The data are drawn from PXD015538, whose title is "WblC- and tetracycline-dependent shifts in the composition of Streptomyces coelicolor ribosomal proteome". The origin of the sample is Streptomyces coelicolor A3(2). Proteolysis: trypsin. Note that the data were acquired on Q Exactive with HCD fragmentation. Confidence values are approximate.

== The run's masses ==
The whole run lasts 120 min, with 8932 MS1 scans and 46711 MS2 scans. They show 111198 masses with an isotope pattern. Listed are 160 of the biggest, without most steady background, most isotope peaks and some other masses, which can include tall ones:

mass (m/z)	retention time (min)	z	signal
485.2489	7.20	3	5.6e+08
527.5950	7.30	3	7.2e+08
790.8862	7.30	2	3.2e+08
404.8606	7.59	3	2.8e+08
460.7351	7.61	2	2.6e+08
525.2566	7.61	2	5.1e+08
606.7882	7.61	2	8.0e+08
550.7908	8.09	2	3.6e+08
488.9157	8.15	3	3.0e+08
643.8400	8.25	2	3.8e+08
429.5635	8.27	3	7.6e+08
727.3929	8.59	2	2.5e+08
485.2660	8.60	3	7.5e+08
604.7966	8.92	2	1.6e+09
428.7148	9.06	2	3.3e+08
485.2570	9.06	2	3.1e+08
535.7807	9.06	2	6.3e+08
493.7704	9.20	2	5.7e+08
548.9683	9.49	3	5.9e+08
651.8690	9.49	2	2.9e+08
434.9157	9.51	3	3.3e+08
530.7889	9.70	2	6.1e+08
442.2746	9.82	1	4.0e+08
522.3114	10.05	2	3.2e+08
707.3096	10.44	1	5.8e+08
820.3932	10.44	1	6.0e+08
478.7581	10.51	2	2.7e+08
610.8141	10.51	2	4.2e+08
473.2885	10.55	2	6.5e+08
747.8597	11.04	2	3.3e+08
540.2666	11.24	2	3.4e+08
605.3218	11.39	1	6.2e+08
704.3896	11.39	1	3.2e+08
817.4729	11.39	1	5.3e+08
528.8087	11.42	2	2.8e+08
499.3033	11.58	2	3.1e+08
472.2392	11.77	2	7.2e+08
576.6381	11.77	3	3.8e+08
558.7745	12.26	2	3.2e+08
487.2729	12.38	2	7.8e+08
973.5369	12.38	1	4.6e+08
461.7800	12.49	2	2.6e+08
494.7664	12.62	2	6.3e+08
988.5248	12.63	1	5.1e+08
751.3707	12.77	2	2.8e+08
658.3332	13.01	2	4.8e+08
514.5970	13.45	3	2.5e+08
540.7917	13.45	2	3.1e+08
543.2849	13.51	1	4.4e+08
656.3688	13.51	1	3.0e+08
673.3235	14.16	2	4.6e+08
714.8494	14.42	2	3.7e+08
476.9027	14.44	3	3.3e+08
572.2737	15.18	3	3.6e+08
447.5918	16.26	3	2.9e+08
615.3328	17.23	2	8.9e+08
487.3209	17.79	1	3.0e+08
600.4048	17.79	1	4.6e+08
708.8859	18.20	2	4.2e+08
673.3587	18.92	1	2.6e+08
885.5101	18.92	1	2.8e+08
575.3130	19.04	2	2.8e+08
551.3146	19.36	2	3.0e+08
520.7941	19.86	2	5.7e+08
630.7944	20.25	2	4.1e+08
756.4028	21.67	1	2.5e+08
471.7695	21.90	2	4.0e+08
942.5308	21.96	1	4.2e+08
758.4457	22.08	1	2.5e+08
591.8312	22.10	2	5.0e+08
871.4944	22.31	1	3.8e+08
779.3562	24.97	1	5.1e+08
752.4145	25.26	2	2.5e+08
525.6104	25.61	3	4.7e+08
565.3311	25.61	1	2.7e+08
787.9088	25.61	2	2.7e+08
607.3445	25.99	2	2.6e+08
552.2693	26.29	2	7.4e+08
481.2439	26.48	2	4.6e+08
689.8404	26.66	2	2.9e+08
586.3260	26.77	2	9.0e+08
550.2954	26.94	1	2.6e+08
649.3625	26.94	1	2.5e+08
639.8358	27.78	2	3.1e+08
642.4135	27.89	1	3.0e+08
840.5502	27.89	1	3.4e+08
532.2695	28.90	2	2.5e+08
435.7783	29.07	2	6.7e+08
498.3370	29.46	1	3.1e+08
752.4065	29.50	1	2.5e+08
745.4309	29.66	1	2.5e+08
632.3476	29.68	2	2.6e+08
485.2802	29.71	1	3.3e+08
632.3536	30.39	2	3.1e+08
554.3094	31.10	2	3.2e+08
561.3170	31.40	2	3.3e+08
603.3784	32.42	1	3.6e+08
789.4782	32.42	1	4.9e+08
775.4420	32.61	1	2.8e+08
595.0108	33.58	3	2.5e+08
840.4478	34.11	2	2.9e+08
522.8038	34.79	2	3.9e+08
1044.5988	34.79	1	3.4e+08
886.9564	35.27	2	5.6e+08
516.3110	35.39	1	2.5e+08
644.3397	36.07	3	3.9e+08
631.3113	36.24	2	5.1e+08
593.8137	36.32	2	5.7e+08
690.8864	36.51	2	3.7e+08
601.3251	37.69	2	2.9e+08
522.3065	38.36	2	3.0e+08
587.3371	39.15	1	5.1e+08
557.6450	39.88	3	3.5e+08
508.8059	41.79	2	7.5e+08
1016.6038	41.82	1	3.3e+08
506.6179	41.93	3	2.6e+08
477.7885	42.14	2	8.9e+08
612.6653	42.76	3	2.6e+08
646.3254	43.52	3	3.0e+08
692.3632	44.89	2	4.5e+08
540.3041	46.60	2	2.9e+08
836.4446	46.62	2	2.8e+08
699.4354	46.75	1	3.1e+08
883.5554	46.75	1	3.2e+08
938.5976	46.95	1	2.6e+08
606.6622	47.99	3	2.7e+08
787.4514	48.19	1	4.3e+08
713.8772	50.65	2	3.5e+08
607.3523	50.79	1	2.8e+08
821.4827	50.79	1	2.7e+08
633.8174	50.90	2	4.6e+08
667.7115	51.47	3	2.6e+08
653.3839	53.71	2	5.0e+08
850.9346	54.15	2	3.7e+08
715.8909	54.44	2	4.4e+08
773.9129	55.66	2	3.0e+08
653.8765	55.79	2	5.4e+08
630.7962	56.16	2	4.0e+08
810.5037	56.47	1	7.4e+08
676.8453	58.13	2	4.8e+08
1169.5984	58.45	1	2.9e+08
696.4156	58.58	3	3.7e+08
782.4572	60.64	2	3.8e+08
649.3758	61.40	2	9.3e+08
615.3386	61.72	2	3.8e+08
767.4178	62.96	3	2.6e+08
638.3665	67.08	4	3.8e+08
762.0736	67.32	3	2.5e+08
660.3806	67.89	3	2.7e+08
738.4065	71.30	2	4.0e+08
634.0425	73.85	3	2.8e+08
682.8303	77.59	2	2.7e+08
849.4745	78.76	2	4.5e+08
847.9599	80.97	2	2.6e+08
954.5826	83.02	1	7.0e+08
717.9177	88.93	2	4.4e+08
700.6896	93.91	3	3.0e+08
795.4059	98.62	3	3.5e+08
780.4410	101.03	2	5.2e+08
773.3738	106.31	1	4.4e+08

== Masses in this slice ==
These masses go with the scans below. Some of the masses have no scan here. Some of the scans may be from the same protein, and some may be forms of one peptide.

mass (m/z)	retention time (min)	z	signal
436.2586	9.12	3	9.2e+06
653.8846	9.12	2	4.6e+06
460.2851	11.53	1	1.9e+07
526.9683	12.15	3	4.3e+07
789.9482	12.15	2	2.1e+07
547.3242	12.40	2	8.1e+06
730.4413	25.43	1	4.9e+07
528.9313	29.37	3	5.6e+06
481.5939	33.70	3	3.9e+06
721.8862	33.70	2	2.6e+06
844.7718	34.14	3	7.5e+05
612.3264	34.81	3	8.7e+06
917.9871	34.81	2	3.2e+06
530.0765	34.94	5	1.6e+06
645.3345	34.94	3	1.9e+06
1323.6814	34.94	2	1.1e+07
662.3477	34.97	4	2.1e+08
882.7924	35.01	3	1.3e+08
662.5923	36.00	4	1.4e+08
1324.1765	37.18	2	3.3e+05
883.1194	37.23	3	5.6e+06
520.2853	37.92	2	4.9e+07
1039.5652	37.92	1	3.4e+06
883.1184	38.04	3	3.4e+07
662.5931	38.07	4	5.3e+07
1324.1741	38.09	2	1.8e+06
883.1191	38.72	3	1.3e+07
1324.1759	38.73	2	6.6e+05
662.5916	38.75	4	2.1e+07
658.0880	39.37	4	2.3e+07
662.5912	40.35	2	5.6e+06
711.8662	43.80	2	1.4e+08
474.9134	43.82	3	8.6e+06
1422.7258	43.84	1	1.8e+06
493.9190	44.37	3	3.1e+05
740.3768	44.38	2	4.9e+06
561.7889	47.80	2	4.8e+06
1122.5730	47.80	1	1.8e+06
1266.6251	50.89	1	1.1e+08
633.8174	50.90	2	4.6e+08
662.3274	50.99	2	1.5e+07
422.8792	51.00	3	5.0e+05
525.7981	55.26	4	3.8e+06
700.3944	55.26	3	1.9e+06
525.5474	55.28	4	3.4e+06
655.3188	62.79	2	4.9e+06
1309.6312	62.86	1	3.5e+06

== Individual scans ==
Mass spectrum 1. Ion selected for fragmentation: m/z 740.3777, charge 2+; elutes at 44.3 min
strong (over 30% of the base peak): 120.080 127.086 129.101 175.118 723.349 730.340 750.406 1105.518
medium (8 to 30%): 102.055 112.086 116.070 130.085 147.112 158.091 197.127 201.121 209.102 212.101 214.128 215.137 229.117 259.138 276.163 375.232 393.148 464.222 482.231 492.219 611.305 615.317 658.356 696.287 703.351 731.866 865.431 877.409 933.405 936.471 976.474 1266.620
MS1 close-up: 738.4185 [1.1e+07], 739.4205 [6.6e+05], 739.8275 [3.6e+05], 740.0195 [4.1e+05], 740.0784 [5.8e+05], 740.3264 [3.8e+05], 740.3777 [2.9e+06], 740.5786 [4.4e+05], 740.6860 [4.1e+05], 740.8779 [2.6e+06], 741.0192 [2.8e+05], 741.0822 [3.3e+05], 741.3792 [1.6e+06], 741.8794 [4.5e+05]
Possible sequences:
1. [+57.0215]-RGSSVADFVEVTR 0.75
Source protein: Large ribosomal subunit protein uL2 (rplB, Q9L0D7), if the peptide is right
Ion assignments:
102.06  imm E
112.09  imm R-NH3
120.08  imm F
158.09  y1-NH3
175.12  y1
201.12  int(VT)
214.13  b1
229.12  int(VE)
259.14  y2-NH3
276.16  y2
375.23  y3
615.32  b6
730.34  b7
731.87  prec-NH3++
750.41  y6
865.43  y7
877.41  b8
936.47  y8
976.47  b9
1105.52  b10
1266.62  y12

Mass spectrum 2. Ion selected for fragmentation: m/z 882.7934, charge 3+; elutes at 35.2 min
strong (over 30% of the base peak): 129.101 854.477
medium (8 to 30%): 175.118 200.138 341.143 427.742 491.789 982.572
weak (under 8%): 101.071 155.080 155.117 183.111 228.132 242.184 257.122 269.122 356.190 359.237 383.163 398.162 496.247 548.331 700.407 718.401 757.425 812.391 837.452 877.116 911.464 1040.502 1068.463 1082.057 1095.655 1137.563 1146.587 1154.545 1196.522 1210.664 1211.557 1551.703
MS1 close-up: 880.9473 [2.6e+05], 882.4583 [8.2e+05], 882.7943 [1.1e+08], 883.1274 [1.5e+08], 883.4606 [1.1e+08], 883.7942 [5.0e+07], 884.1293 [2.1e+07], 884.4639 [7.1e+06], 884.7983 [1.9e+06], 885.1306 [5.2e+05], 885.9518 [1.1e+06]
Possible sequences:
1. NLQQGDRVENGPGADIKPGNNLALR 0.99
Source protein: Large ribosomal subunit protein uL2 (rplB, Q9L0D7)
Ion assignments:
101.07  imm Q
155.08  int(GP)
175.12  y1
200.14  a2
228.13  b2
242.18  int(IK)
257.12  int(QQ)
269.12  int(NGP)
341.14  int(PGAD)
356.19  b3
359.24  y3
383.16  int(PGNN)
398.16  int(ENGP)
427.74  y8++
491.79  y9++
496.25  int(PGNNL)
548.33  y10++
700.41  y6
718.40  y14++
757.43  y7
812.39  b7
837.45  y8-NH3
854.48  y8
877.12  prec-NH3+++
911.46  b8
982.57  y9
1040.50  b9
1082.06  y21++
1095.66  y10
1154.55  b10
1211.56  b11
1551.70  b15

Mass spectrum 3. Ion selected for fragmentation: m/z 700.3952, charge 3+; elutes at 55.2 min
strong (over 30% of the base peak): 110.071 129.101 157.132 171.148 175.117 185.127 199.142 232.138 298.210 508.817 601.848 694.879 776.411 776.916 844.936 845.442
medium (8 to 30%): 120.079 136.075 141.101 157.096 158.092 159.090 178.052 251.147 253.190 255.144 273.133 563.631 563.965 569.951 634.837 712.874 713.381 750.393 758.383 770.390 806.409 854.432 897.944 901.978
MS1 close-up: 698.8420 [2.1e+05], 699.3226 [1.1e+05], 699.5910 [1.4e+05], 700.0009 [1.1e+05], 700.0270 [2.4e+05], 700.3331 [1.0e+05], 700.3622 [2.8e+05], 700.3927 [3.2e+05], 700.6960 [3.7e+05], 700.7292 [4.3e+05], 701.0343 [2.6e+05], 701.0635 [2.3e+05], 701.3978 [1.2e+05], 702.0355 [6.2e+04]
Possible sequences:
1. IALLHYADGEKRYILAPR 0.90
Source protein: Large ribosomal subunit protein uL2 (rplB, Q9L0D7)
Ion assignments:
110.07  imm H
136.08  imm Y
157.13  a2
158.09  y1-NH3
175.12  y1
185.13  b2
251.15  int(LH)
255.14  y2-NH3
298.21  b3
508.82  y8++
601.85  y10++
694.88  y12++
776.41  y13++
776.92  y13++ 13C
844.94  y14++
845.44  y14++ 13C

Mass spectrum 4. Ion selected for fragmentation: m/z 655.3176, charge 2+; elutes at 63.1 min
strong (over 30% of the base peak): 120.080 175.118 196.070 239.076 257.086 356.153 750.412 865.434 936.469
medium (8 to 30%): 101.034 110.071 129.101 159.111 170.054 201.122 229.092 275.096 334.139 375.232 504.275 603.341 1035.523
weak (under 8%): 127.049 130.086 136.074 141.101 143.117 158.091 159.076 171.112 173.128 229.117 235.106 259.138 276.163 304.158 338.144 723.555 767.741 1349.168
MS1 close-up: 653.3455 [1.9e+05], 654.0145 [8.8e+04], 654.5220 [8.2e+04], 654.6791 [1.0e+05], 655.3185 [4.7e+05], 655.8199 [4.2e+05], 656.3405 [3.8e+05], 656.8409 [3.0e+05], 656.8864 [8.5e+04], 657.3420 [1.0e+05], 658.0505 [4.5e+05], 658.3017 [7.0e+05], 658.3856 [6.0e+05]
Possible sequences:
1. [+43.0058]-GSSVADFVEVTR 0.90
Source protein: Large ribosomal subunit protein uL2 (rplB, Q9L0D7)
Ion assignments:
101.03  b1
120.08  imm F
143.12  int(VA-CO)
158.09  y1-NH3
170.05  b2-H2O
171.11  int(VA)
173.13  int(VT-CO)
175.12  y1
201.12  int(VT)
229.12  int(VE)
257.09  b3-H2O
259.14  y2-NH3
275.10  b3
276.16  y2
334.14  int(ADF)
356.15  b4-H2O
375.23  y3
504.28  y4
603.34  y5
750.41  y6
865.43  y7
936.47  y8

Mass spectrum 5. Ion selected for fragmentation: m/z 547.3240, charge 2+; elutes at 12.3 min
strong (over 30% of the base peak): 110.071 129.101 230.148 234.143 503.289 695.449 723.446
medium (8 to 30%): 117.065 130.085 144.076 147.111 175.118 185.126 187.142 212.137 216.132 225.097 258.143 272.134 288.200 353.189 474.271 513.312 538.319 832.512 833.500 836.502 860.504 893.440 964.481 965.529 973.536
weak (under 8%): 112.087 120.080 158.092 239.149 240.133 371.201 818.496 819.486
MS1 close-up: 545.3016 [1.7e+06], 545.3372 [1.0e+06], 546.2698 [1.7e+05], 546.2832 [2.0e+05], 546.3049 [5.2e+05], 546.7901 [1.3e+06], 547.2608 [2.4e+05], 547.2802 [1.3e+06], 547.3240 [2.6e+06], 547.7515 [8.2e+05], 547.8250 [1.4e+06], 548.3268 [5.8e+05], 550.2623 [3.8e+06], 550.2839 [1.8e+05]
Possible sequences:
1. [+57.0215]-SLVRPLHSK 0.70
Source protein: Large ribosomal subunit protein uL2 (rplB, Q9L0D7), if the peptide is right
Ion assignments:
110.07  imm H
112.09  imm R-NH3
117.07  a1
129.10  y1-H2O
130.09  y1-NH3
147.11  y1
216.13  y2-H2O
225.10  int(HS)
230.15  a2
234.14  y2
240.13  b2-H2O
258.14  b2
353.19  y3-H2O
371.20  y3
474.27  b8++
513.31  b4
538.32  prec-H2O++
695.45  a6
723.45  b6
818.50  y7-H2O
832.51  a7
836.50  y7
860.50  b7

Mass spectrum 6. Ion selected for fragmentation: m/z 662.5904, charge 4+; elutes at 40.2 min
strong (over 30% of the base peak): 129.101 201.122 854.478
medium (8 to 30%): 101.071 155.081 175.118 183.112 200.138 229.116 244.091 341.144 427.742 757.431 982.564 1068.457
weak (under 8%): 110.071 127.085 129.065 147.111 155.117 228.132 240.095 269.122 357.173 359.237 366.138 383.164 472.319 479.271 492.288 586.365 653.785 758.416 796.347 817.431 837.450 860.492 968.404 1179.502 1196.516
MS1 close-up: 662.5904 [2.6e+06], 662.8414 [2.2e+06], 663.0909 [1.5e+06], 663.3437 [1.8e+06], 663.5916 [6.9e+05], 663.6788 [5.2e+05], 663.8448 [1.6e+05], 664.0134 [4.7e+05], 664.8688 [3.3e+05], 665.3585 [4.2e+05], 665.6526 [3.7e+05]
Against scan 2, the neutral mass is about 0.97 Da heavier. Shared peaks include scan 2's y1, y3, y7, y8, y8++ and y9. Moved by the same mass: that scan's b3 to 357.17.
Possible sequences:
1. N[+0.9840]LQQGDRVENGPGADIKPGNNLALR 0.50
2. NLQ[+0.9840]QGDRVENGPGADIKPGNNLALR 0.20
3. NLQQGDRVEN[+0.9840]GPGADIKPGNNLALR 0.15
Source protein: Large ribosomal subunit protein uL2 (rplB, Q9L0D7)
Ion assignments, assuming the first:
101.07  imm Q
127.09  int(GP-CO)
129.07  int(GA)
155.08  int(GP)
175.12  y1
200.14  int(NL-CO)
201.12  a2
228.13  int(NL)
229.12  b2
244.09  int(EN)
269.12  int(NGP)
341.14  int(PGAD)
357.17  b3
359.24  y3
383.16  int(PGNN)
427.74  y8++
472.32  y4
479.27  y14+++
586.37  y5
757.43  y7
796.35  b7-NH3
837.45  y8-NH3
854.48  y8
982.56  y9

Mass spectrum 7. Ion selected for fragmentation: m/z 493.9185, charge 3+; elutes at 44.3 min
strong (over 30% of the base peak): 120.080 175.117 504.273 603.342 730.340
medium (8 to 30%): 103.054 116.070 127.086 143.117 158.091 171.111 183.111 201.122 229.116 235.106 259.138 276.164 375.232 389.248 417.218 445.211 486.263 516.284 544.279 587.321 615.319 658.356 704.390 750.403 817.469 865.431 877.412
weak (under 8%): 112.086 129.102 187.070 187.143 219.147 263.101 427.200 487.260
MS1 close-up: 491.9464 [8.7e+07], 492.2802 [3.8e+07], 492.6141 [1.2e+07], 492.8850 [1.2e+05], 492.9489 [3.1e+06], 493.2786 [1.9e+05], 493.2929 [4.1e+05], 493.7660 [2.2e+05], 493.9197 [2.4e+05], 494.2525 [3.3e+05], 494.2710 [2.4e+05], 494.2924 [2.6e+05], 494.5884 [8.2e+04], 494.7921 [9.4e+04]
Relative to scan 4, this peptide measures about 170.11 Da heavier. The peaks in common include scan 4's y1, y2, y3, y4, y5, y6 and y7. Moved by the same mass: scan 4's b3 to 445.21 (b4 here).
Possible sequences:
1. [+57.0215]-RGSSVADFVEVTR 0.70
Source protein: Large ribosomal subunit protein uL2 (rplB, Q9L0D7), if the peptide is right
Ion assignments:
112.09  imm R-NH3
120.08  imm F
143.12  int(VA-CO)
158.09  y1-NH3
171.11  int(VA)
175.12  y1
183.11  int(VT-H2O)
187.07  int(AD)
201.12  int(VT)
229.12  int(VE)
235.11  int(DF-CO)
259.14  y2-NH3
263.10  int(DF)
276.16  y2
375.23  y3
417.22  a4
427.20  b4-H2O
445.21  b4
486.26  y4-H2O
504.27  y4
516.28  a5
544.28  b5
587.32  a6
603.34  y5
615.32  b6
730.34  b7
750.40  y6
865.43  y7
877.41  b8

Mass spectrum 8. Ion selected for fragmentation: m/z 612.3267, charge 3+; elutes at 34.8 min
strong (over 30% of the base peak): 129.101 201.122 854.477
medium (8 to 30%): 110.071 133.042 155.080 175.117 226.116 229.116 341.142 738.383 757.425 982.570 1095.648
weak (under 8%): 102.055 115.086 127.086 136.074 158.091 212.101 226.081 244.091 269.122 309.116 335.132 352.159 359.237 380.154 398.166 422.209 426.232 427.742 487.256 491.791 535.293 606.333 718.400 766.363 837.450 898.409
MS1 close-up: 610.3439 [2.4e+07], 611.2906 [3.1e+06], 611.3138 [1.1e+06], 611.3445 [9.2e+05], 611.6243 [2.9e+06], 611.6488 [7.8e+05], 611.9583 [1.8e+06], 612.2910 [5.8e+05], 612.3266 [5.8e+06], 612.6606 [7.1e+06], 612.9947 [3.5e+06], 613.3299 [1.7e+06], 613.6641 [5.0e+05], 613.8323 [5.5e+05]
Relative to scan 2, the neutral mass is about 811.40 Da lighter. Shared peaks include scan 2's y3, y7, y8, y8++, y9, y9++, y10 and y14++.
Possible sequences:
1. VENGPGADIKPGNNLALR 0.90
Source protein: Large ribosomal subunit protein uL2 (rplB, Q9L0D7)
Ion assignments:
102.06  imm E
127.09  int(GP-CO)
155.08  int(GP)
158.09  y1-NH3
175.12  y1
201.12  a2
212.10  int(GPG)
226.08  int(EN-H2O)
226.12  int(PGA)
229.12  b2
244.09  int(EN)
269.12  int(NGP)
341.14  int(PGAD)
359.24  y3
398.17  int(ENGP)
427.74  y8++
491.79  y9++
718.40  y14++
757.43  y7
837.45  y8-NH3
854.48  y8
982.57  y9
1095.65  y10

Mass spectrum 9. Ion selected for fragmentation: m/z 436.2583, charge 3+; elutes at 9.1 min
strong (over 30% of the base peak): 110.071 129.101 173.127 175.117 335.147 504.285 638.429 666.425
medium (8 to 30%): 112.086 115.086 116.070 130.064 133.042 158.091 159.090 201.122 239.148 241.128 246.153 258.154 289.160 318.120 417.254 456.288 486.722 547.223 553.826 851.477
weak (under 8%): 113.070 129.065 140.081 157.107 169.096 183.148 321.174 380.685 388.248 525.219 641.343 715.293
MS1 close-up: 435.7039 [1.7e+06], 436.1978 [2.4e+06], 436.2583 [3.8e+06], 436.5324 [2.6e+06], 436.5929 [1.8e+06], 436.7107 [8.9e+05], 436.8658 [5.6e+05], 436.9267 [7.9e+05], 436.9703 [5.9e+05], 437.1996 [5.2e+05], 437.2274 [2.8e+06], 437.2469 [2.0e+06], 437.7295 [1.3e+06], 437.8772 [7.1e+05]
Possible sequences:
1. SLVRPLHSKGGR 0.99
Source protein: Large ribosomal subunit protein uL2 (rplB, Q9L0D7)
Ion assignments:
110.07  imm H
112.09  imm R-NH3
157.11  y1-H2O
158.09  y1-NH3
173.13  a2
175.12  y1
201.12  b2
289.16  y3
321.17  y6++
417.25  y4
456.29  b4
504.29  y5
553.83  y10++
638.43  a6
641.34  y6
666.43  b6
851.48  y8

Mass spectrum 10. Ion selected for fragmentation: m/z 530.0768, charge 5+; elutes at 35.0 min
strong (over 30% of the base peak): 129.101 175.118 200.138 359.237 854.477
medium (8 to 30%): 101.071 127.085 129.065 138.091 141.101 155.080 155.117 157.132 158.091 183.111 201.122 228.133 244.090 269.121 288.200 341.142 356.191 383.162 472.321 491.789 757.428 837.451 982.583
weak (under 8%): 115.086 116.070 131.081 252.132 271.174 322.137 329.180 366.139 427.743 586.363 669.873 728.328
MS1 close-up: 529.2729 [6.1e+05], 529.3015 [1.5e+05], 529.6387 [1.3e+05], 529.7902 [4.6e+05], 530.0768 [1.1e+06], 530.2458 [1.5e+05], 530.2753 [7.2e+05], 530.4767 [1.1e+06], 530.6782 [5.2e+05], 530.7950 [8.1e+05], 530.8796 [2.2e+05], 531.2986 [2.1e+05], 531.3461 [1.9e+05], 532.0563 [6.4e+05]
The same neutral mass as scan 2, at another charge and at about the same time. Recurring here: that scan's b2, b3, y1, y3, y7, y8, y8++ and y9++.
Possible sequences:
1. NLQQGDRVENGPGADIKPGNNLALR 0.90
Source protein: Large ribosomal subunit protein uL2 (rplB, Q9L0D7)
Ion assignments:
101.07  imm Q
127.09  int(GP-CO)
129.07  int(GA)
155.08  int(GP)
158.09  y1-NH3
175.12  y1
200.14  a2
228.13  b2
244.09  int(EN)
269.12  int(NGP)
271.17  y2-NH3
288.20  y2
341.14  int(PGAD)
356.19  b3
359.24  y3
383.16  int(PGNN)
427.74  y8++
472.32  y4
491.79  y9++
586.36  y5
669.87  y13++
757.43  y7
837.45  y8-NH3
854.48  y8

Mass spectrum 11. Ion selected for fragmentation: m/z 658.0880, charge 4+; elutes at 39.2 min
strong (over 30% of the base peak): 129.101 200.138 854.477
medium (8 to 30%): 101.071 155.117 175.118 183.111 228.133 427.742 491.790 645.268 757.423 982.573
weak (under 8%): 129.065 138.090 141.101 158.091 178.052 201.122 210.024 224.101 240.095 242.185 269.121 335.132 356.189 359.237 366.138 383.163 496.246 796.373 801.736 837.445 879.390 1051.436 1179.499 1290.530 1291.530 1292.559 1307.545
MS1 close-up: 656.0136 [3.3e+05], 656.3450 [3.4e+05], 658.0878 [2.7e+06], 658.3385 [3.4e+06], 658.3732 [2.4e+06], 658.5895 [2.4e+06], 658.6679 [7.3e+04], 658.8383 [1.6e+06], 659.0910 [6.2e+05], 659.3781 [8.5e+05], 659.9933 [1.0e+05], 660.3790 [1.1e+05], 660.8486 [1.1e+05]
Possible sequences:
1. NLQQGDRVEN[-17.0265]GPGADIKPGNNLALR 0.30
2. NLQQ[-17.0265]GDRVENGPGADIKPGNNLALR 0.05
Source protein: Large ribosomal subunit protein uL2 (rplB, Q9L0D7), if the peptide is right
Ion assignments, assuming the first:
101.07  imm Q
129.07  int(GA)
158.09  y1-NH3
175.12  y1
200.14  a2
228.13  b2
242.19  int(IK)
269.12  int(PGN)
356.19  b3
359.24  y3
383.16  int(PGNN)
427.74  y8++
491.79  y9++
496.25  int(PGNNL)
757.42  y7
837.45  y8-NH3
854.48  y8
982.57  y9

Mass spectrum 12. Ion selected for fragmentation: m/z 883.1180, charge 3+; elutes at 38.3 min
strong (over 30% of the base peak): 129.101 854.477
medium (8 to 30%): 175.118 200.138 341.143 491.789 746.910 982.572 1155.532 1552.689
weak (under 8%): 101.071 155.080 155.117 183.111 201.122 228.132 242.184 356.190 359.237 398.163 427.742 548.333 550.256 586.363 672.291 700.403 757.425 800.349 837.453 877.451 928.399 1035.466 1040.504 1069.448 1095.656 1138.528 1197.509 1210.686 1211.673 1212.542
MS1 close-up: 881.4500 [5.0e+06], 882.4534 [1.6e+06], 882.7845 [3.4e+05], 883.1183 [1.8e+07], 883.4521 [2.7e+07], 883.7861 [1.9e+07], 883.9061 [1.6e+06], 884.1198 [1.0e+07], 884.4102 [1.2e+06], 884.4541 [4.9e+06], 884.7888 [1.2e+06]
Relative to scan 2, the neutral mass is about 0.97 Da heavier. The peaks in common include that scan's y6, y7, y8, y8++, y9, y9++, y10 and y10++. Shifted by that mass: that scan's b10 to 1155.53, b11 to 1212.54, b15 to 1552.69.
Possible sequences:
1. NLQQGDRVEN[+0.9840]GPGADIKPGNNLALR 0.99
Source protein: Large ribosomal subunit protein uL2 (rplB, Q9L0D7)
Ion assignments:
101.07  imm Q
155.08  int(GP)
175.12  y1
200.14  a2
228.13  b2
242.18  int(IK)
341.14  int(PGAD)
356.19  b3
359.24  y3
427.74  y8++
491.79  y9++
548.33  y10++
586.36  y5
700.40  y6
746.91  y15++
757.43  y7
837.45  y8-NH3
854.48  y8
982.57  y9
1040.50  b9
1095.66  y10
1155.53  b10
1210.69  y11
1212.54  b11
1552.69  b15

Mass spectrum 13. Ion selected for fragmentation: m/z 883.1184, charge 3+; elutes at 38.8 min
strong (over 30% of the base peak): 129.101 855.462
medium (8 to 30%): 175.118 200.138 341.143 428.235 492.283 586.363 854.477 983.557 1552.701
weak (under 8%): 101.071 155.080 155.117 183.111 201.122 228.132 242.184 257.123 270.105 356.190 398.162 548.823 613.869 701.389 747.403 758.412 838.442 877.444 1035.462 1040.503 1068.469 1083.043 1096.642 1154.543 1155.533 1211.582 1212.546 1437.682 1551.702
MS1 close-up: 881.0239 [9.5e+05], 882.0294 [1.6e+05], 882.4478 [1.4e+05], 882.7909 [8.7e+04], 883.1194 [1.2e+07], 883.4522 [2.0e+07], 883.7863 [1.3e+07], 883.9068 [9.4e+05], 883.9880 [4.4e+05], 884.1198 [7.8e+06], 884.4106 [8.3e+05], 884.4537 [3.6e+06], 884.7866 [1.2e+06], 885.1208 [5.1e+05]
Same precursor as scan 12. A modification may sit on another residue here, which would move the fragments between the two sites. Recurring here: that scan's b2, b3, b9, y1 and y5.
Possible sequences:
1. NLQQGDRVENGPGADIKPGN[+0.9840]NLALR 0.95
Source protein: Large ribosomal subunit protein uL2 (rplB, Q9L0D7)
Ion assignments:
101.07  imm Q
155.08  int(GP)
175.12  y1
200.14  a2
228.13  b2
242.18  int(IK)
257.12  int(QQ)
270.11  int(PGN[+0.9840])
341.14  int(PGAD)
356.19  b3
398.16  int(ENGP)
428.24  y8++
492.28  y9++
548.82  y10++
586.36  y5
701.39  y6
747.40  y15++
758.41  y7
838.44  y8-NH3
855.46  y8
877.44  prec-NH3+++
983.56  y9
1040.50  b9
1096.64  y10
1154.54  b10
1551.70  b15
1552.70  b15 13C

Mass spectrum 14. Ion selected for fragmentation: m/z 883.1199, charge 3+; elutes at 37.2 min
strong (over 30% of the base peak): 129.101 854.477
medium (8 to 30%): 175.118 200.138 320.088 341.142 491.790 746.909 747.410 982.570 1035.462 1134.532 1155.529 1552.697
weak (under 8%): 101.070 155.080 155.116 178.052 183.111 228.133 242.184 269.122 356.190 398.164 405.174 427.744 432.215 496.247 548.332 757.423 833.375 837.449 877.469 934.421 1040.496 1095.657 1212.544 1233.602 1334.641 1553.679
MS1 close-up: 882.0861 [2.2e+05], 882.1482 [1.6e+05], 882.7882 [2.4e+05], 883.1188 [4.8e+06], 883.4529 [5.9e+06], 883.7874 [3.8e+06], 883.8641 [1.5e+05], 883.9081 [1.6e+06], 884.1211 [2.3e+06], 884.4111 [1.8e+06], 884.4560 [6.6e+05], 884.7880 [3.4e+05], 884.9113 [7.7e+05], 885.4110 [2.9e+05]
The same precursor as scan 13, but 2 min earlier. A modification may sit on another residue here, which would move the fragments between the two sites. The peaks in common include that scan's b2, b3, b9 and y1.
Possible sequences:
1. NLQQGDRVEN[+0.9840]GPGADIKPGNNLALR 0.90
Source protein: Large ribosomal subunit protein uL2 (rplB, Q9L0D7)
Ion assignments:
101.07  imm Q
155.08  int(GP)
175.12  y1
200.14  a2
228.13  b2
242.18  int(IK)
269.12  int(PGN)
341.14  int(PGAD)
356.19  b3
427.74  y8++
491.79  y9++
496.25  int(PGNNL)
548.33  y10++
746.91  y15++
747.41  y15++ 13C
757.42  y7
837.45  y8-NH3
854.48  y8
982.57  y9
1040.50  b9
1095.66  y10
1155.53  b10
1212.54  b11
1552.70  b15

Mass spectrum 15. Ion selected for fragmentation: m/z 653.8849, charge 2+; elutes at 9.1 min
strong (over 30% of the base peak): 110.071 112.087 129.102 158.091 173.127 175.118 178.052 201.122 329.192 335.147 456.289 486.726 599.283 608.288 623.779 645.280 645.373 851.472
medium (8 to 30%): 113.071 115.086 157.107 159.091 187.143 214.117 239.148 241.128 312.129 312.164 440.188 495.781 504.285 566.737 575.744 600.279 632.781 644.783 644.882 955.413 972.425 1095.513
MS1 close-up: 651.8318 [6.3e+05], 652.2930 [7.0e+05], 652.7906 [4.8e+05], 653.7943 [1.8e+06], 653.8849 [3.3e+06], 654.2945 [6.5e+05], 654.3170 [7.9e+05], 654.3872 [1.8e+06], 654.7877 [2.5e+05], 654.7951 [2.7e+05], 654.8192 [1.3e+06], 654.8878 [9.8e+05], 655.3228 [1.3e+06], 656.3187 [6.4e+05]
The same neutral mass as scan 9, in a different charge state and at about the same time. Recurring here: that scan's b2, b4, y1, y5 and y8.
Possible sequences:
1. SLVRPLHSKGGR 0.90
Source protein: Large ribosomal subunit protein uL2 (rplB, Q9L0D7)
Ion assignments:
110.07  imm H
112.09  imm R-NH3
157.11  y1-H2O
158.09  y1-NH3
173.13  a2
175.12  y1
201.12  b2
456.29  b4
495.78  y9-NH3++
504.29  y5
644.88  prec-H2O++
645.37  prec-NH3++
851.47  y8

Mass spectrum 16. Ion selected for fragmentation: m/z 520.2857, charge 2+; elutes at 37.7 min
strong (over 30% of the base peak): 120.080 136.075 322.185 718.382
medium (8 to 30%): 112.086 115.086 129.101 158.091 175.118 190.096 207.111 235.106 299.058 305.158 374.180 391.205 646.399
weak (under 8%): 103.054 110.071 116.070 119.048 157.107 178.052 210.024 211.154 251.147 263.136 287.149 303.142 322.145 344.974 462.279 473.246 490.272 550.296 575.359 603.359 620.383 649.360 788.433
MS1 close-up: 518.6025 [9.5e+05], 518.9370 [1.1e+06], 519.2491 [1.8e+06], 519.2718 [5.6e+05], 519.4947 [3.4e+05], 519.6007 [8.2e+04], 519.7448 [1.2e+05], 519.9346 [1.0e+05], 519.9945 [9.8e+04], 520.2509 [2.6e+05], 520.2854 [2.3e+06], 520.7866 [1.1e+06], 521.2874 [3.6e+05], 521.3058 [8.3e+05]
Possible sequences:
1. AYRVIDFR 0.99
Source protein: Large ribosomal subunit protein uL2 (rplB, Q9L0D7)
Ion assignments:
112.09  imm R-NH3
120.08  imm F
136.08  imm Y
157.11  y1-H2O
158.09  y1-NH3
175.12  y1
207.11  a2
235.11  b2
305.16  y2-NH3
322.19  y2
374.18  b3-NH3
391.21  b3
462.28  a4
473.25  b4-NH3
490.27  b4
550.30  y4
575.36  a5
603.36  b5
649.36  y5
718.38  b6
788.43  y6-NH3

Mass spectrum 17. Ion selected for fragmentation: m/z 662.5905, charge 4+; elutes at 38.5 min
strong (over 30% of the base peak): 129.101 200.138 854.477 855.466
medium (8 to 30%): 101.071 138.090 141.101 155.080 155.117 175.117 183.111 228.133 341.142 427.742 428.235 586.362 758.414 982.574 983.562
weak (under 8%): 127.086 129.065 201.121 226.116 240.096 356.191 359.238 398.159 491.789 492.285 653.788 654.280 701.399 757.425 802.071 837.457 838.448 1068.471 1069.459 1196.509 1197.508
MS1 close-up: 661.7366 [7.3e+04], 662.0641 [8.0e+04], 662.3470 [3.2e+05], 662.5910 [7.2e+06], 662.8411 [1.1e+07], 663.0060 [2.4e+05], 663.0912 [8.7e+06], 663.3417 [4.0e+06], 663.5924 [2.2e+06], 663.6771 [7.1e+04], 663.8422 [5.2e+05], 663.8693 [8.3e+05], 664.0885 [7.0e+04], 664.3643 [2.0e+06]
Same neutral mass as scan 13, at another charge and at about the same time. A modification may sit on another residue here, which would move the fragments between the two sites. Shared peaks include that scan's b2, b3, y1 and y5.
Possible sequences:
1. NLQQGDRVEN[+0.9840]GPGADIKPGNNLALR 0.55
2. NLQQGDRVENGPGADIKPGN[+0.9840]NLALR 0.30
Source protein: Large ribosomal subunit protein uL2 (rplB, Q9L0D7)
Ion assignments, assuming the first:
101.07  imm Q
175.12  y1
200.14  a2
226.12  int(PGA)
228.13  b2
341.14  int(PGAD)
356.19  b3
359.24  y3
427.74  y8++
491.79  y9++
586.36  y5
757.43  y7
837.46  y8-NH3
854.48  y8
982.57  y9

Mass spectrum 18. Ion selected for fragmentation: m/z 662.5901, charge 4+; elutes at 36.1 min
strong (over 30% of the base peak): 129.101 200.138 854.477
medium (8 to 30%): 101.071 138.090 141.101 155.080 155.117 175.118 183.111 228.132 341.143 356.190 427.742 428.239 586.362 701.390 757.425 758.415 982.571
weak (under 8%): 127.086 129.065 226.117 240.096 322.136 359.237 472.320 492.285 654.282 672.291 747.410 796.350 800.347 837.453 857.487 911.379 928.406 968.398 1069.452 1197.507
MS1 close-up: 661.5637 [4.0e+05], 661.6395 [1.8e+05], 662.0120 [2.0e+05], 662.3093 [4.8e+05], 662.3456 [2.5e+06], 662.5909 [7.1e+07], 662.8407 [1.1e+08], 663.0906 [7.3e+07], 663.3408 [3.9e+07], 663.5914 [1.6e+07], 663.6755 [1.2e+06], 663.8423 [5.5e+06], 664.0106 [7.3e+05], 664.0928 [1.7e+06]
Possible sequences:
1. NLQQGDRVEN[+0.9840]GPGADIKPGNNLALR 0.35
Source protein: Large ribosomal subunit protein uL2 (rplB, Q9L0D7), if the peptide is right
Ion assignments:
101.07  imm Q
127.09  int(GP-CO)
129.07  int(GA)
155.08  int(GP)
175.12  y1
200.14  a2
226.12  int(PGA)
228.13  b2
341.14  int(PGAD)
356.19  b3
359.24  y3
427.74  y8++
472.32  y4
586.36  y5
757.43  y7
837.45  y8-NH3
854.48  y8
982.57  y9

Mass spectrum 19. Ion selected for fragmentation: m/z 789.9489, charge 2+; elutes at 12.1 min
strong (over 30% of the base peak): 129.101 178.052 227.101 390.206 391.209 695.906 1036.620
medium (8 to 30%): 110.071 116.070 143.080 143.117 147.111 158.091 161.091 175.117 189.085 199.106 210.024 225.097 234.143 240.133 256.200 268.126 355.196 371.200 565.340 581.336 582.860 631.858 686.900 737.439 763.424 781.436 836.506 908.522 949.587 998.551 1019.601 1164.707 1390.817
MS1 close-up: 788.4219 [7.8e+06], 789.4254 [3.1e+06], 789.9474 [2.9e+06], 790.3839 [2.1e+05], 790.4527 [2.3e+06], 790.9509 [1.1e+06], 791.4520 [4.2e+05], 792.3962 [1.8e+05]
Possible sequences:
1. STPEKSLVRPLHSK 0.99
Source protein: Large ribosomal subunit protein uL2 (rplB, Q9L0D7)
Ion assignments:
110.07  imm H
129.10  y1-H2O
147.11  y1
161.09  a2
189.09  b2
199.11  int(TP)
225.10  int(HS)
227.10  int(PE)
234.14  y2
268.13  b3-H2O
355.20  int(PEK)
371.20  y3
581.34  y5
582.86  y10++
686.90  y12-H2O++
695.91  y12++
737.44  y6
781.44  prec-NH3++
836.51  y7
949.59  y8
998.55  b9
1019.60  y9-NH3
1036.62  y9
1164.71  y10
1390.82  y12

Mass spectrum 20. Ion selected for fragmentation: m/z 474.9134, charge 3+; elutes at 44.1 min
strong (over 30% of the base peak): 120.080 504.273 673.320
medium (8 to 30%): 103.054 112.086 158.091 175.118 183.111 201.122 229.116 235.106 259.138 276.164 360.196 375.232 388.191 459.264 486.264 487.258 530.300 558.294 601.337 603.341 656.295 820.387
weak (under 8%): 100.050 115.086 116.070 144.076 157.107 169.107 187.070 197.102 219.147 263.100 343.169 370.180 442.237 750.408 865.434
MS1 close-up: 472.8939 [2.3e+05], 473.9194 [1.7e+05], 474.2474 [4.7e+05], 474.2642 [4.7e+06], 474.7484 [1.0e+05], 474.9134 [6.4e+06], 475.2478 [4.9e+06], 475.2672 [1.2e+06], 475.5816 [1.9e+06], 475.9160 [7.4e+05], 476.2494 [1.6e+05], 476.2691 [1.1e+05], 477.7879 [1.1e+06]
Relative to scan 4, the neutral mass is about 113.10 Da heavier. Recurring here: that scan's y1, y2, y3, y4, y5, y6 and y7. Shifted by that mass: scan 4's b3 to 388.19 (b4 here).
Possible sequences:
1. RGSSVADFVEVTR 0.99
Source protein: Large ribosomal subunit protein uL2 (rplB, Q9L0D7)
Ion assignments:
112.09  imm R-NH3
120.08  imm F
157.11  y1-H2O
158.09  y1-NH3
175.12  y1
183.11  int(VT-H2O)
187.07  int(AD)
197.10  b2-NH3
201.12  int(VT)
229.12  int(VE)
235.11  int(DF-CO)
259.14  y2-NH3
263.10  int(DF)
276.16  y2
360.20  a4
370.18  b4-H2O
375.23  y3
388.19  b4
459.26  a5
486.26  y4-H2O
487.26  b5
504.27  y4
530.30  a6
558.29  b6
603.34  y5
656.30  b7-NH3
673.32  b7
750.41  y6
820.39  b8
865.43  y7

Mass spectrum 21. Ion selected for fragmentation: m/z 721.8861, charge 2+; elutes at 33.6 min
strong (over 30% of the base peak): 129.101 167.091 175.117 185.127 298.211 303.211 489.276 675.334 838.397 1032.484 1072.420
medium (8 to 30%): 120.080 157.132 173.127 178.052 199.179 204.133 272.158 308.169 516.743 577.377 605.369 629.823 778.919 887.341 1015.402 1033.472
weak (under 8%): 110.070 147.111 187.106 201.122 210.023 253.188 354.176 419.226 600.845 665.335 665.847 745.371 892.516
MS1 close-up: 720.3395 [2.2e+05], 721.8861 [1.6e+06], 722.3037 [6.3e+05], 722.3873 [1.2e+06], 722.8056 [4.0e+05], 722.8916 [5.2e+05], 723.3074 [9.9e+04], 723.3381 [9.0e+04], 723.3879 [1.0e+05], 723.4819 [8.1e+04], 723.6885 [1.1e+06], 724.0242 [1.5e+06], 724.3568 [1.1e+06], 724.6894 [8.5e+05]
Relative to scan 3, this peptide measures about 656.41 Da lighter. Recurring here: that scan's b2, b3 and y1. Moved by the same mass, divided by the ion's charge: scan 3's y14++ to 516.74 (y8++ here).
Possible sequences:
1. IALLH[+57.0215]YADGEKR 0.90
Source protein: Large ribosomal subunit protein uL2 (rplB, Q9L0D7)
Ion assignments:
110.07  imm H
157.13  a2
175.12  y1
185.13  b2
298.21  b3
303.21  y2
308.17  int(LH[+57.0215])
489.28  y4
516.74  y8++
577.38  a5
605.37  b5
629.82  y10++
665.34  y11++
675.33  y6
838.40  y7
1032.48  y8

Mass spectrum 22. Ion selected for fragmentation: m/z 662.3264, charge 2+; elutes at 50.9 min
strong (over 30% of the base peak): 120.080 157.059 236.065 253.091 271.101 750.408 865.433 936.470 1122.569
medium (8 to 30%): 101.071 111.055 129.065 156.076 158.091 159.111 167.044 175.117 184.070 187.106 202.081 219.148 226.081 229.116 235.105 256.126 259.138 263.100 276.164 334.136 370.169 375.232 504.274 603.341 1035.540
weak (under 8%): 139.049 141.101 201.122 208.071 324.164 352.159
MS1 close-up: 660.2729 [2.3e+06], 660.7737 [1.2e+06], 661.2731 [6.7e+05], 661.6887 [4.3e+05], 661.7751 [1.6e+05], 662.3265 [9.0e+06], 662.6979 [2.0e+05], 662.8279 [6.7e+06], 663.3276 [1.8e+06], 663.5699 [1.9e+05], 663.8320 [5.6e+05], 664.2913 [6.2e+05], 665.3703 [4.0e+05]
Compared with scan 4, the neutral mass is about 14.02 Da heavier. The peaks in common include scan 4's y1, y2, y3, y4, y5, y6, y7 and y8.
Possible sequences:
1. [+57.0215]-GSSVADFVEVTR 0.70
Source protein: Large ribosomal subunit protein uL2 (rplB, Q9L0D7), if the peptide is right
Ion assignments:
120.08  imm F
158.09  y1-NH3
159.11  int(SV-CO)
175.12  y1
184.07  b2-H2O
187.11  int(SV)
201.12  int(VT)
202.08  b2
229.12  int(VE)
235.11  int(DF-CO)
259.14  y2-NH3
263.10  int(DF)
271.10  b3-H2O
276.16  y2
334.14  int(ADF)
370.17  b4-H2O
375.23  y3
504.27  y4
603.34  y5
750.41  y6
865.43  y7
936.47  y8
1035.54  y9
1122.57  y10

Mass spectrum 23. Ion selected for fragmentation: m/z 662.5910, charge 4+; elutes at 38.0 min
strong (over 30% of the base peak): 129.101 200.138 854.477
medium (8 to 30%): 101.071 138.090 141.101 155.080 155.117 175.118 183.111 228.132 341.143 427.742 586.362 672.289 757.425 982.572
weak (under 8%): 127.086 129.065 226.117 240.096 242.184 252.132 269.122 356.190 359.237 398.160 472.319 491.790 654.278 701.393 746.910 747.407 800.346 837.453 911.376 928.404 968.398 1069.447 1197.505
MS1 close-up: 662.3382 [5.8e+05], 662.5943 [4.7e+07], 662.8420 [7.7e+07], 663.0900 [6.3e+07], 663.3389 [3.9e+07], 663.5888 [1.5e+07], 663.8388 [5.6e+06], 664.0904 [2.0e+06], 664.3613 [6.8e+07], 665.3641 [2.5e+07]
Same neutral mass as scan 13, in a different charge state. A modification may sit on another residue here, which would move the fragments between the two sites. Recurring here: scan 13's b2, b3, y1 and y5.
Possible sequences:
1. NLQQGDRVEN[+0.9840]GPGADIKPGNNLALR 0.80
Source protein: Large ribosomal subunit protein uL2 (rplB, Q9L0D7), if the peptide is right
Ion assignments:
101.07  imm Q
127.09  int(GP-CO)
129.07  int(GA)
155.08  int(GP)
175.12  y1
200.14  a2
226.12  int(PGA)
228.13  b2
242.18  int(IK)
269.12  int(PGN)
341.14  int(PGAD)
356.19  b3
359.24  y3
427.74  y8++
472.32  y4
491.79  y9++
586.36  y5
746.91  y15++
747.41  y15++ 13C
757.43  y7
837.45  y8-NH3
854.48  y8
982.57  y9

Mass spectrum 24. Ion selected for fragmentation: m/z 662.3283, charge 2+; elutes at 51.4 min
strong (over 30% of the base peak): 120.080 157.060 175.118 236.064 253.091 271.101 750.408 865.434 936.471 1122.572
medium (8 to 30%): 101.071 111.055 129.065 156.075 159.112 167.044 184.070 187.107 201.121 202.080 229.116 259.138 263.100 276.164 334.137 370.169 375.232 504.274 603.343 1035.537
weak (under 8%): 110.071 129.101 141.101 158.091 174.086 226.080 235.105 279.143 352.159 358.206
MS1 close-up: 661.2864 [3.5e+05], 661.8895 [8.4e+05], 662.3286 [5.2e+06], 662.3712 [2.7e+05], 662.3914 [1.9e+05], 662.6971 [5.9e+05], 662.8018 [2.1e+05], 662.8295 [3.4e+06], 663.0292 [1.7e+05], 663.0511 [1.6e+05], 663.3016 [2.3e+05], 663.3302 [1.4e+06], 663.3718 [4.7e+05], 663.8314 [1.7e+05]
Compared with scan 4, this peptide measures about 14.02 Da heavier. Shared peaks include scan 4's y1, y2, y3, y4, y5, y6, y7 and y8.
Possible sequences:
1. [+57.0215]-GSSVADFVEVTR 0.70
Source protein: Large ribosomal subunit protein uL2 (rplB, Q9L0D7), if the peptide is right
Ion assignments:
120.08  imm F
158.09  y1-NH3
159.11  int(SV-CO)
174.09  a2
175.12  y1
184.07  b2-H2O
187.11  int(SV)
201.12  int(VT)
202.08  b2
229.12  int(VE)
235.11  int(DF-CO)
259.14  y2-NH3
263.10  int(DF)
271.10  b3-H2O
276.16  y2
334.14  int(ADF)
358.21  y3-NH3
370.17  b4-H2O
375.23  y3
504.27  y4
603.34  y5
750.41  y6
865.43  y7
936.47  y8
1035.54  y9
1122.57  y10

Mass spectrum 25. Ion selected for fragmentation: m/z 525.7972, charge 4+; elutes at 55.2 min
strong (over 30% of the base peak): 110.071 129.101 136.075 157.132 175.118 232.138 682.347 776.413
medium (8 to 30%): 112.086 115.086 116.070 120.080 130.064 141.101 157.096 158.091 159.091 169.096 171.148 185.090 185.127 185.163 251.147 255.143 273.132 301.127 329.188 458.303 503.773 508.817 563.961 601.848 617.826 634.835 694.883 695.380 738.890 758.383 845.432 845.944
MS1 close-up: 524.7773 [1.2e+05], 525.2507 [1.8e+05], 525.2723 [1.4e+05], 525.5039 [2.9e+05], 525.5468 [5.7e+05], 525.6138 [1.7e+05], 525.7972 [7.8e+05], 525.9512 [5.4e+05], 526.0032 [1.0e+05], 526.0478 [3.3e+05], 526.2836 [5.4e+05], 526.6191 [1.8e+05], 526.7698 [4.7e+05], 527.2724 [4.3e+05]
Possible sequences:
1. IALLHYADGEKRYILAPR with an M+1 precursor 0.90
Source protein: Large ribosomal subunit protein uL2 (rplB, Q9L0D7)
Ion assignments:
110.07  imm H
112.09  imm R-NH3
136.08  imm Y
141.10  int(AP-CO)
157.13  a2
158.09  y1-NH3
169.10  int(AP)
175.12  y1
185.13  b2
251.15  int(LH)
255.14  y2-NH3
273.13  int(HY-CO)
301.13  int(HY)
508.82  y8++
601.85  y10++
694.88  y12++
695.38  y12++ 13C
776.41  y13++

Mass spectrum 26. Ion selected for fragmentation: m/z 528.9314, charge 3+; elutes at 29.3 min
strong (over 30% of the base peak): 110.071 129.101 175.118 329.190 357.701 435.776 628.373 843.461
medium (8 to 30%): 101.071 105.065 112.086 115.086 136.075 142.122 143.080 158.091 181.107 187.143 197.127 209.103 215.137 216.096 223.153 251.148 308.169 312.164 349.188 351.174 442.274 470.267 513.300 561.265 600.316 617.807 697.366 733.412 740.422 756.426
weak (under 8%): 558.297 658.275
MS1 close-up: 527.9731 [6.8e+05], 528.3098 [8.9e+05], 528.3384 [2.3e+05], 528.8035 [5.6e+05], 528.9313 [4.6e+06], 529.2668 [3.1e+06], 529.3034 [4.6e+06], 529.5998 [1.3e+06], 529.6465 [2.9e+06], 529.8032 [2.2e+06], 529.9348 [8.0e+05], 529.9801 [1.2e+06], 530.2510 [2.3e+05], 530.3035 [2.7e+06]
Possible sequences:
1. [+43.0058]-VAHIEYDPNRTAR 0.40
Source protein: Large ribosomal subunit protein uL2 (rplB, Q9L0D7), if the peptide is right
Ion assignments:
110.07  imm H
112.09  imm R-NH3
115.09  a1
136.08  imm Y
143.08  b1
158.09  y1-NH3
175.12  y1
181.11  int(AH-CO)
209.10  int(AH)
223.15  int(HI-CO)
251.15  int(HI)
329.19  y3-H2O
349.19  y6-NH3++
351.17  b3
357.70  y6++
561.27  y9++
600.32  y5-NH3
617.81  y10++
697.37  y6-NH3

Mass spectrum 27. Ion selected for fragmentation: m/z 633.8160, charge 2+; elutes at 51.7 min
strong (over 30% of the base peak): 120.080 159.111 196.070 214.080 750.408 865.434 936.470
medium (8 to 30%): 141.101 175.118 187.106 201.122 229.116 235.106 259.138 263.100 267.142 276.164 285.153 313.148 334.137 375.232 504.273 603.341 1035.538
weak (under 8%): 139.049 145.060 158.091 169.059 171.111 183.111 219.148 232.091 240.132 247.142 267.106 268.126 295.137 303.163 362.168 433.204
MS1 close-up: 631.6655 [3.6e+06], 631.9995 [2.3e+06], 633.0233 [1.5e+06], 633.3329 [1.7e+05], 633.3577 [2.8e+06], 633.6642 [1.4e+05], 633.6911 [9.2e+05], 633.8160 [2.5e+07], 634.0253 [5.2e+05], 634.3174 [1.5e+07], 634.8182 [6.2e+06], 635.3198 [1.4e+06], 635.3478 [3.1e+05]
Compared with scan 4, the neutral mass is about 43.00 Da lighter. Shared peaks include scan 4's y1, y2, y3, y4, y5, y6, y7 and y8. Moved by the same mass: that scan's b3 to 232.09.
Possible sequences:
1. GSSVADFVEVTR 0.99
Source protein: Large ribosomal subunit protein uL2 (rplB, Q9L0D7)
Ion assignments:
120.08  imm F
145.06  b2
158.09  y1-NH3
159.11  int(SV-CO)
171.11  int(VA)
175.12  y1
183.11  int(VT-H2O)
187.11  int(SV)
201.12  int(VT)
214.08  b3-H2O
219.15  int(FV-CO)
229.12  int(VE)
232.09  b3
235.11  int(DF-CO)
247.14  int(FV)
259.14  y2-NH3
263.10  int(DF)
276.16  y2
313.15  b4-H2O
334.14  int(ADF)
362.17  int(DFV)
375.23  y3
433.20  int(VADF)
504.27  y4
603.34  y5
750.41  y6
865.43  y7
936.47  y8
1035.54  y9

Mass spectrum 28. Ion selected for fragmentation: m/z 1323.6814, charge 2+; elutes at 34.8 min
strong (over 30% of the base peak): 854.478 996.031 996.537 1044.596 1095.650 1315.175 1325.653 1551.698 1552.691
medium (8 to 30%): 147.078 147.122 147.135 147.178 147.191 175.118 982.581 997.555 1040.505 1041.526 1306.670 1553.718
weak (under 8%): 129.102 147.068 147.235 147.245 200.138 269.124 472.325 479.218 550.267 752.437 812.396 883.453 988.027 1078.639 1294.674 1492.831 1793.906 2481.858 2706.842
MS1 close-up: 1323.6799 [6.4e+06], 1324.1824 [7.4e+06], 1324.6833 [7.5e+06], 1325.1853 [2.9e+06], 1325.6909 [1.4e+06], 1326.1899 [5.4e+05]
The same neutral mass as scan 10, at another charge and at about the same time. The peaks in common include scan 10's y1, y4 and y8.
Possible sequences:
1. NLQQGDRVENGPGADIKPGNNLALR 0.90
Source protein: Large ribosomal subunit protein uL2 (rplB, Q9L0D7)
Ion assignments:
175.12  y1
200.14  a2
269.12  int(NGP)
472.33  y4
812.40  b7
854.48  y8
982.58  y9
996.03  y19++
996.54  y19++ 13C
1040.51  b9
1078.64  y10-NH3
1095.65  y10
1315.18  prec-NH3++
1492.83  y15
1551.70  b15
1552.69  b15 13C

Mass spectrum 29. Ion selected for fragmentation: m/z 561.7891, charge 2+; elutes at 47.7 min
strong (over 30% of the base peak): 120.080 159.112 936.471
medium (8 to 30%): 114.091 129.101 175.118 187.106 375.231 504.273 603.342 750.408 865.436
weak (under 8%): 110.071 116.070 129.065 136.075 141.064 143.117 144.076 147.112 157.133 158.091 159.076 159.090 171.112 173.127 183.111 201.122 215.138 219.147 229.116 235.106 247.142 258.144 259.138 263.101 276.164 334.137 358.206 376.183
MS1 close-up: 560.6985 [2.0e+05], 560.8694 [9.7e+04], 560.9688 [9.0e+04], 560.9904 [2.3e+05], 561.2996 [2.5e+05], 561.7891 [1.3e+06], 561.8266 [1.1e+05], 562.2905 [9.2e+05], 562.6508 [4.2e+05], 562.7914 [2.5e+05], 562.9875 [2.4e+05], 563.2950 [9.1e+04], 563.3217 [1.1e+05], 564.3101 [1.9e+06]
Against scan 27, the neutral mass is about 144.05 Da lighter. The peaks in common include that scan's y1, y2, y3, y4, y5, y6, y7 and y8.
Possible sequences:
1. SVADFVEVTR 0.99
Source protein: Large ribosomal subunit protein uL2 (rplB, Q9L0D7)
Ion assignments:
120.08  imm F
143.12  int(VA-CO)
158.09  y1-NH3
159.11  a2
171.11  int(VA)
173.13  int(VT-CO)
175.12  y1
183.11  int(VT-H2O)
187.11  b2
201.12  int(VT)
219.15  int(FV-CO)
229.12  int(VE)
235.11  int(DF-CO)
247.14  int(FV)
258.14  b3
259.14  y2-NH3
263.10  int(DF)
276.16  y2
334.14  int(ADF)
358.21  y3-NH3
375.23  y3
376.18  int(FVE)
504.27  y4
603.34  y5
750.41  y6
865.44  y7
936.47  y8

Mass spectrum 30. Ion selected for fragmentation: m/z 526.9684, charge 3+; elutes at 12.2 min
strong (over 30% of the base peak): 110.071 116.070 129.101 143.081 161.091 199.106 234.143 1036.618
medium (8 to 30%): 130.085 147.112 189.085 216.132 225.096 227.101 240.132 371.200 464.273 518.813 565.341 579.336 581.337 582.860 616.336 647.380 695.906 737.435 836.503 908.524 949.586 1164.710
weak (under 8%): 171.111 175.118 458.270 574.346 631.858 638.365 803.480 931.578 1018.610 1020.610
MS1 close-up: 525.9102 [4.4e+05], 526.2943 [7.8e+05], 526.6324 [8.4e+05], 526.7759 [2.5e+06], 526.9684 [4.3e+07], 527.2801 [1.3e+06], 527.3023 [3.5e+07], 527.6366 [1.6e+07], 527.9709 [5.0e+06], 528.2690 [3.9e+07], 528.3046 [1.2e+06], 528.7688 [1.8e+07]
Same neutral mass as scan 19, in a different charge state and at about the same time. Shared peaks include scan 19's y5, y6, y7, y8, y9, y10, y10++ and y12++.
Possible sequences:
1. STPEKSLVRPLHSK 0.99
Source protein: Large ribosomal subunit protein uL2 (rplB, Q9L0D7)
Ion assignments:
110.07  imm H
129.10  y1-H2O
130.09  y1-NH3
147.11  y1
161.09  a2
171.11  int(TP-CO)
189.09  b2
199.11  int(TP)
216.13  y2-H2O
225.10  int(HS)
227.10  int(PE)
234.14  y2
371.20  y3
464.27  y12+++
518.81  y9++
574.35  y10-NH3++
581.34  y5
582.86  y10++
647.38  y11++
695.91  y12++
737.44  y6
836.50  y7
931.58  y8-H2O
949.59  y8
1018.61  y9-H2O
1036.62  y9
1164.71  y10

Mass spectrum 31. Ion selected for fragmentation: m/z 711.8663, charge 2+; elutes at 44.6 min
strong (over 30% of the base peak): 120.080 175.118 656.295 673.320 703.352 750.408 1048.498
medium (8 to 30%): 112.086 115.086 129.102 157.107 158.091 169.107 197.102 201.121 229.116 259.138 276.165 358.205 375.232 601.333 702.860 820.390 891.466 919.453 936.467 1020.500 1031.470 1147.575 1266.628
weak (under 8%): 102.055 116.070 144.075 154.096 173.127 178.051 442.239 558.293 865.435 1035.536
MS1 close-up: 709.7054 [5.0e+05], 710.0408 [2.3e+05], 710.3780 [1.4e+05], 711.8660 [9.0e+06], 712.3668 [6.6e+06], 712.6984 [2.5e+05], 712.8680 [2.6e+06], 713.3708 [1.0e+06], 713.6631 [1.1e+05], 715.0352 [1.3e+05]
The same neutral mass as scan 20, in a different charge state and at about the same time. Recurring here: that scan's b6, b7, b8, y1, y2, y3, y6 and y7.
Possible sequences:
1. RGSSVADFVEVTR 0.99
Source protein: Large ribosomal subunit protein uL2 (rplB, Q9L0D7)
Ion assignments:
102.06  imm E
112.09  imm R-NH3
120.08  imm F
157.11  y1-H2O
158.09  y1-NH3
173.13  int(VT-CO)
175.12  y1
197.10  b2-NH3
201.12  int(VT)
229.12  int(VE)
259.14  y2-NH3
276.17  y2
358.21  y3-NH3
375.23  y3
558.29  b6
656.30  b7-NH3
673.32  b7
702.86  prec-H2O++
703.35  prec-NH3++
750.41  y6
820.39  b8
865.44  y7
891.47  a9
919.45  b9
936.47  y8
1020.50  a10
1031.47  b10-NH3
1035.54  y9
1048.50  b10
1147.58  b11
1266.63  y12

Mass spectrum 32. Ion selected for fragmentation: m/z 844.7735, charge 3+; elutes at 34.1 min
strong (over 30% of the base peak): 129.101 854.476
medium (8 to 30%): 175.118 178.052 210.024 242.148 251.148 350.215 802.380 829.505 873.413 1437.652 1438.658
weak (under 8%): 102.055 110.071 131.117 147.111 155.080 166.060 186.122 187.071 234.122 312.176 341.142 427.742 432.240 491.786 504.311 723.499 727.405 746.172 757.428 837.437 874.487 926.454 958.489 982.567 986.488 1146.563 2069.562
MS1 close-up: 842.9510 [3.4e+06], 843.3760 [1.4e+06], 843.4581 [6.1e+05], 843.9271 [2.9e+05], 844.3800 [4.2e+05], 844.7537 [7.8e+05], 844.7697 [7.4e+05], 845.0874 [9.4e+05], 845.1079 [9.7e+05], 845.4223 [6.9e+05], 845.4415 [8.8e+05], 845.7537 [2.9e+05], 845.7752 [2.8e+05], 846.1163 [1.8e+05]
Against scan 10, the neutral mass is about 114.05 Da lighter. The peaks in common include that scan's y1, y7, y8, y8++ and y9++. Moved by the same mass: that scan's b3 to 242.15 (b2 here).
Possible sequences:
1. LQQGDRVENGPGADIKPGNNLALR 0.90
Source protein: Large ribosomal subunit protein uL2 (rplB, Q9L0D7)
Ion assignments:
102.06  imm E
175.12  y1
242.15  b2
341.14  int(PGAD)
427.74  y8++
491.79  y9++
757.43  y7
837.44  y8-NH3
854.48  y8
926.45  b8
982.57  y9
1437.65  b14
1438.66  b14 13C

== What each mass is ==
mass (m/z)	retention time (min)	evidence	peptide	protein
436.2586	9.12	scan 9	SLVRPLHSKGGR	rplB
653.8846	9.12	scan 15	SLVRPLHSKGGR	rplB
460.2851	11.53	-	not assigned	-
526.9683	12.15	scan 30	STPEKSLVRPLHSK	rplB
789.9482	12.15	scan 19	STPEKSLVRPLHSK	rplB
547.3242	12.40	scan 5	[+57.0215]-SLVRPLHSK (uncertain)	rplB, if the peptide is right
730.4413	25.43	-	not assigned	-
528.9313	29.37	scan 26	[+43.0058]-VAHIEYDPNRTAR (only a guess)	rplB, if the peptide is right
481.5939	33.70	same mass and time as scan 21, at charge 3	IALLH[+57.0215]YADGEKR	rplB
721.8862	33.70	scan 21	IALLH[+57.0215]YADGEKR	rplB
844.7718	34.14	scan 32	LQQGDRVENGPGADIKPGNNLALR	rplB
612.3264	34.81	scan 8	VENGPGADIKPGNNLALR	rplB
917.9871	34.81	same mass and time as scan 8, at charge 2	VENGPGADIKPGNNLALR	rplB
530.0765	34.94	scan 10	NLQQGDRVENGPGADIKPGNNLALR	rplB
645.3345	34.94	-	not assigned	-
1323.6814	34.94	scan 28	NLQQGDRVENGPGADIKPGNNLALR	rplB
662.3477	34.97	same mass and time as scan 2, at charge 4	NLQQGDRVENGPGADIKPGNNLALR	rplB
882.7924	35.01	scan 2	NLQQGDRVENGPGADIKPGNNLALR	rplB
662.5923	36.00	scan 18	NLQQGDRVEN[+0.9840]GPGADIKPGNNLALR (only a guess)	rplB, if the peptide is right
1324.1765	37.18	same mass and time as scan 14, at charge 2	NLQQGDRVEN[+0.9840]GPGADIKPGNNLALR	rplB
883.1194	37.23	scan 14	NLQQGDRVEN[+0.9840]GPGADIKPGNNLALR	rplB
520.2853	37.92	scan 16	AYRVIDFR	rplB
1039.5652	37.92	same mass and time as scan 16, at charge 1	AYRVIDFR	rplB
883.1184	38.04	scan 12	NLQQGDRVEN[+0.9840]GPGADIKPGNNLALR	rplB
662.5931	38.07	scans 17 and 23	NLQQGDRVEN[+0.9840]GPGADIKPGNNLALR (uncertain)	rplB, if the peptide is right
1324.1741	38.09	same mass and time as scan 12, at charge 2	NLQQGDRVEN[+0.9840]GPGADIKPGNNLALR	rplB
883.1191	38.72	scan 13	NLQQGDRVENGPGADIKPGN[+0.9840]NLALR	rplB
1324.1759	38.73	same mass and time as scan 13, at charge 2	NLQQGDRVENGPGADIKPGN[+0.9840]NLALR	rplB
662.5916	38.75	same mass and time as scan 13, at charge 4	NLQQGDRVENGPGADIKPGN[+0.9840]NLALR	rplB
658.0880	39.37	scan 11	NLQQGDRVEN[-17.0265]GPGADIKPGNNLALR (only a guess)	rplB, if the peptide is right
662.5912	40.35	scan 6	N[+0.9840]LQQGDRVENGPGADIKPGNNLALR (site uncertain)	rplB
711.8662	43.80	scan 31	RGSSVADFVEVTR	rplB
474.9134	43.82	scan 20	RGSSVADFVEVTR	rplB
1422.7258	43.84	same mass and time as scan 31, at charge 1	RGSSVADFVEVTR	rplB
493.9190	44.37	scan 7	[+57.0215]-RGSSVADFVEVTR (uncertain)	rplB, if the peptide is right
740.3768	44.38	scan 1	[+57.0215]-RGSSVADFVEVTR (uncertain)	rplB, if the peptide is right
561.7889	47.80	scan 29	SVADFVEVTR	rplB
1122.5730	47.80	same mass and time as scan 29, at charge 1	SVADFVEVTR	rplB
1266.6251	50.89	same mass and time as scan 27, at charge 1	GSSVADFVEVTR	rplB
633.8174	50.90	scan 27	GSSVADFVEVTR	rplB
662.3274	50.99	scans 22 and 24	[+57.0215]-GSSVADFVEVTR (uncertain)	rplB, if the peptide is right
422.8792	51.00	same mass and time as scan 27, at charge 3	GSSVADFVEVTR	rplB
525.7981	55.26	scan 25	IALLHYADGEKRYILAPR with an M+1 precursor	rplB
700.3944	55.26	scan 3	IALLHYADGEKRYILAPR	rplB
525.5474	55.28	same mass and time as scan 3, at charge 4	IALLHYADGEKRYILAPR	rplB
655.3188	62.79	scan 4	[+43.0058]-GSSVADFVEVTR	rplB
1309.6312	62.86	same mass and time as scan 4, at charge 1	[+43.0058]-GSSVADFVEVTR	rplB

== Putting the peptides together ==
- Scans 2, 3, 4, 6, 8, 9, 10, 12, 13, 14, 15, 16, 17, 19, 20, 21, 25, 27, 28, 29, 30, 31 and 32: 11 peptides of Large ribosomal subunit protein uL2 (rplB, Q9L0D7). These scans cover residues 14-43, 61-68 and 92-134 of its 278 residues. Scans 1, 5, 7, 11, 18, 22, 23, 24 and 26 may belong here too.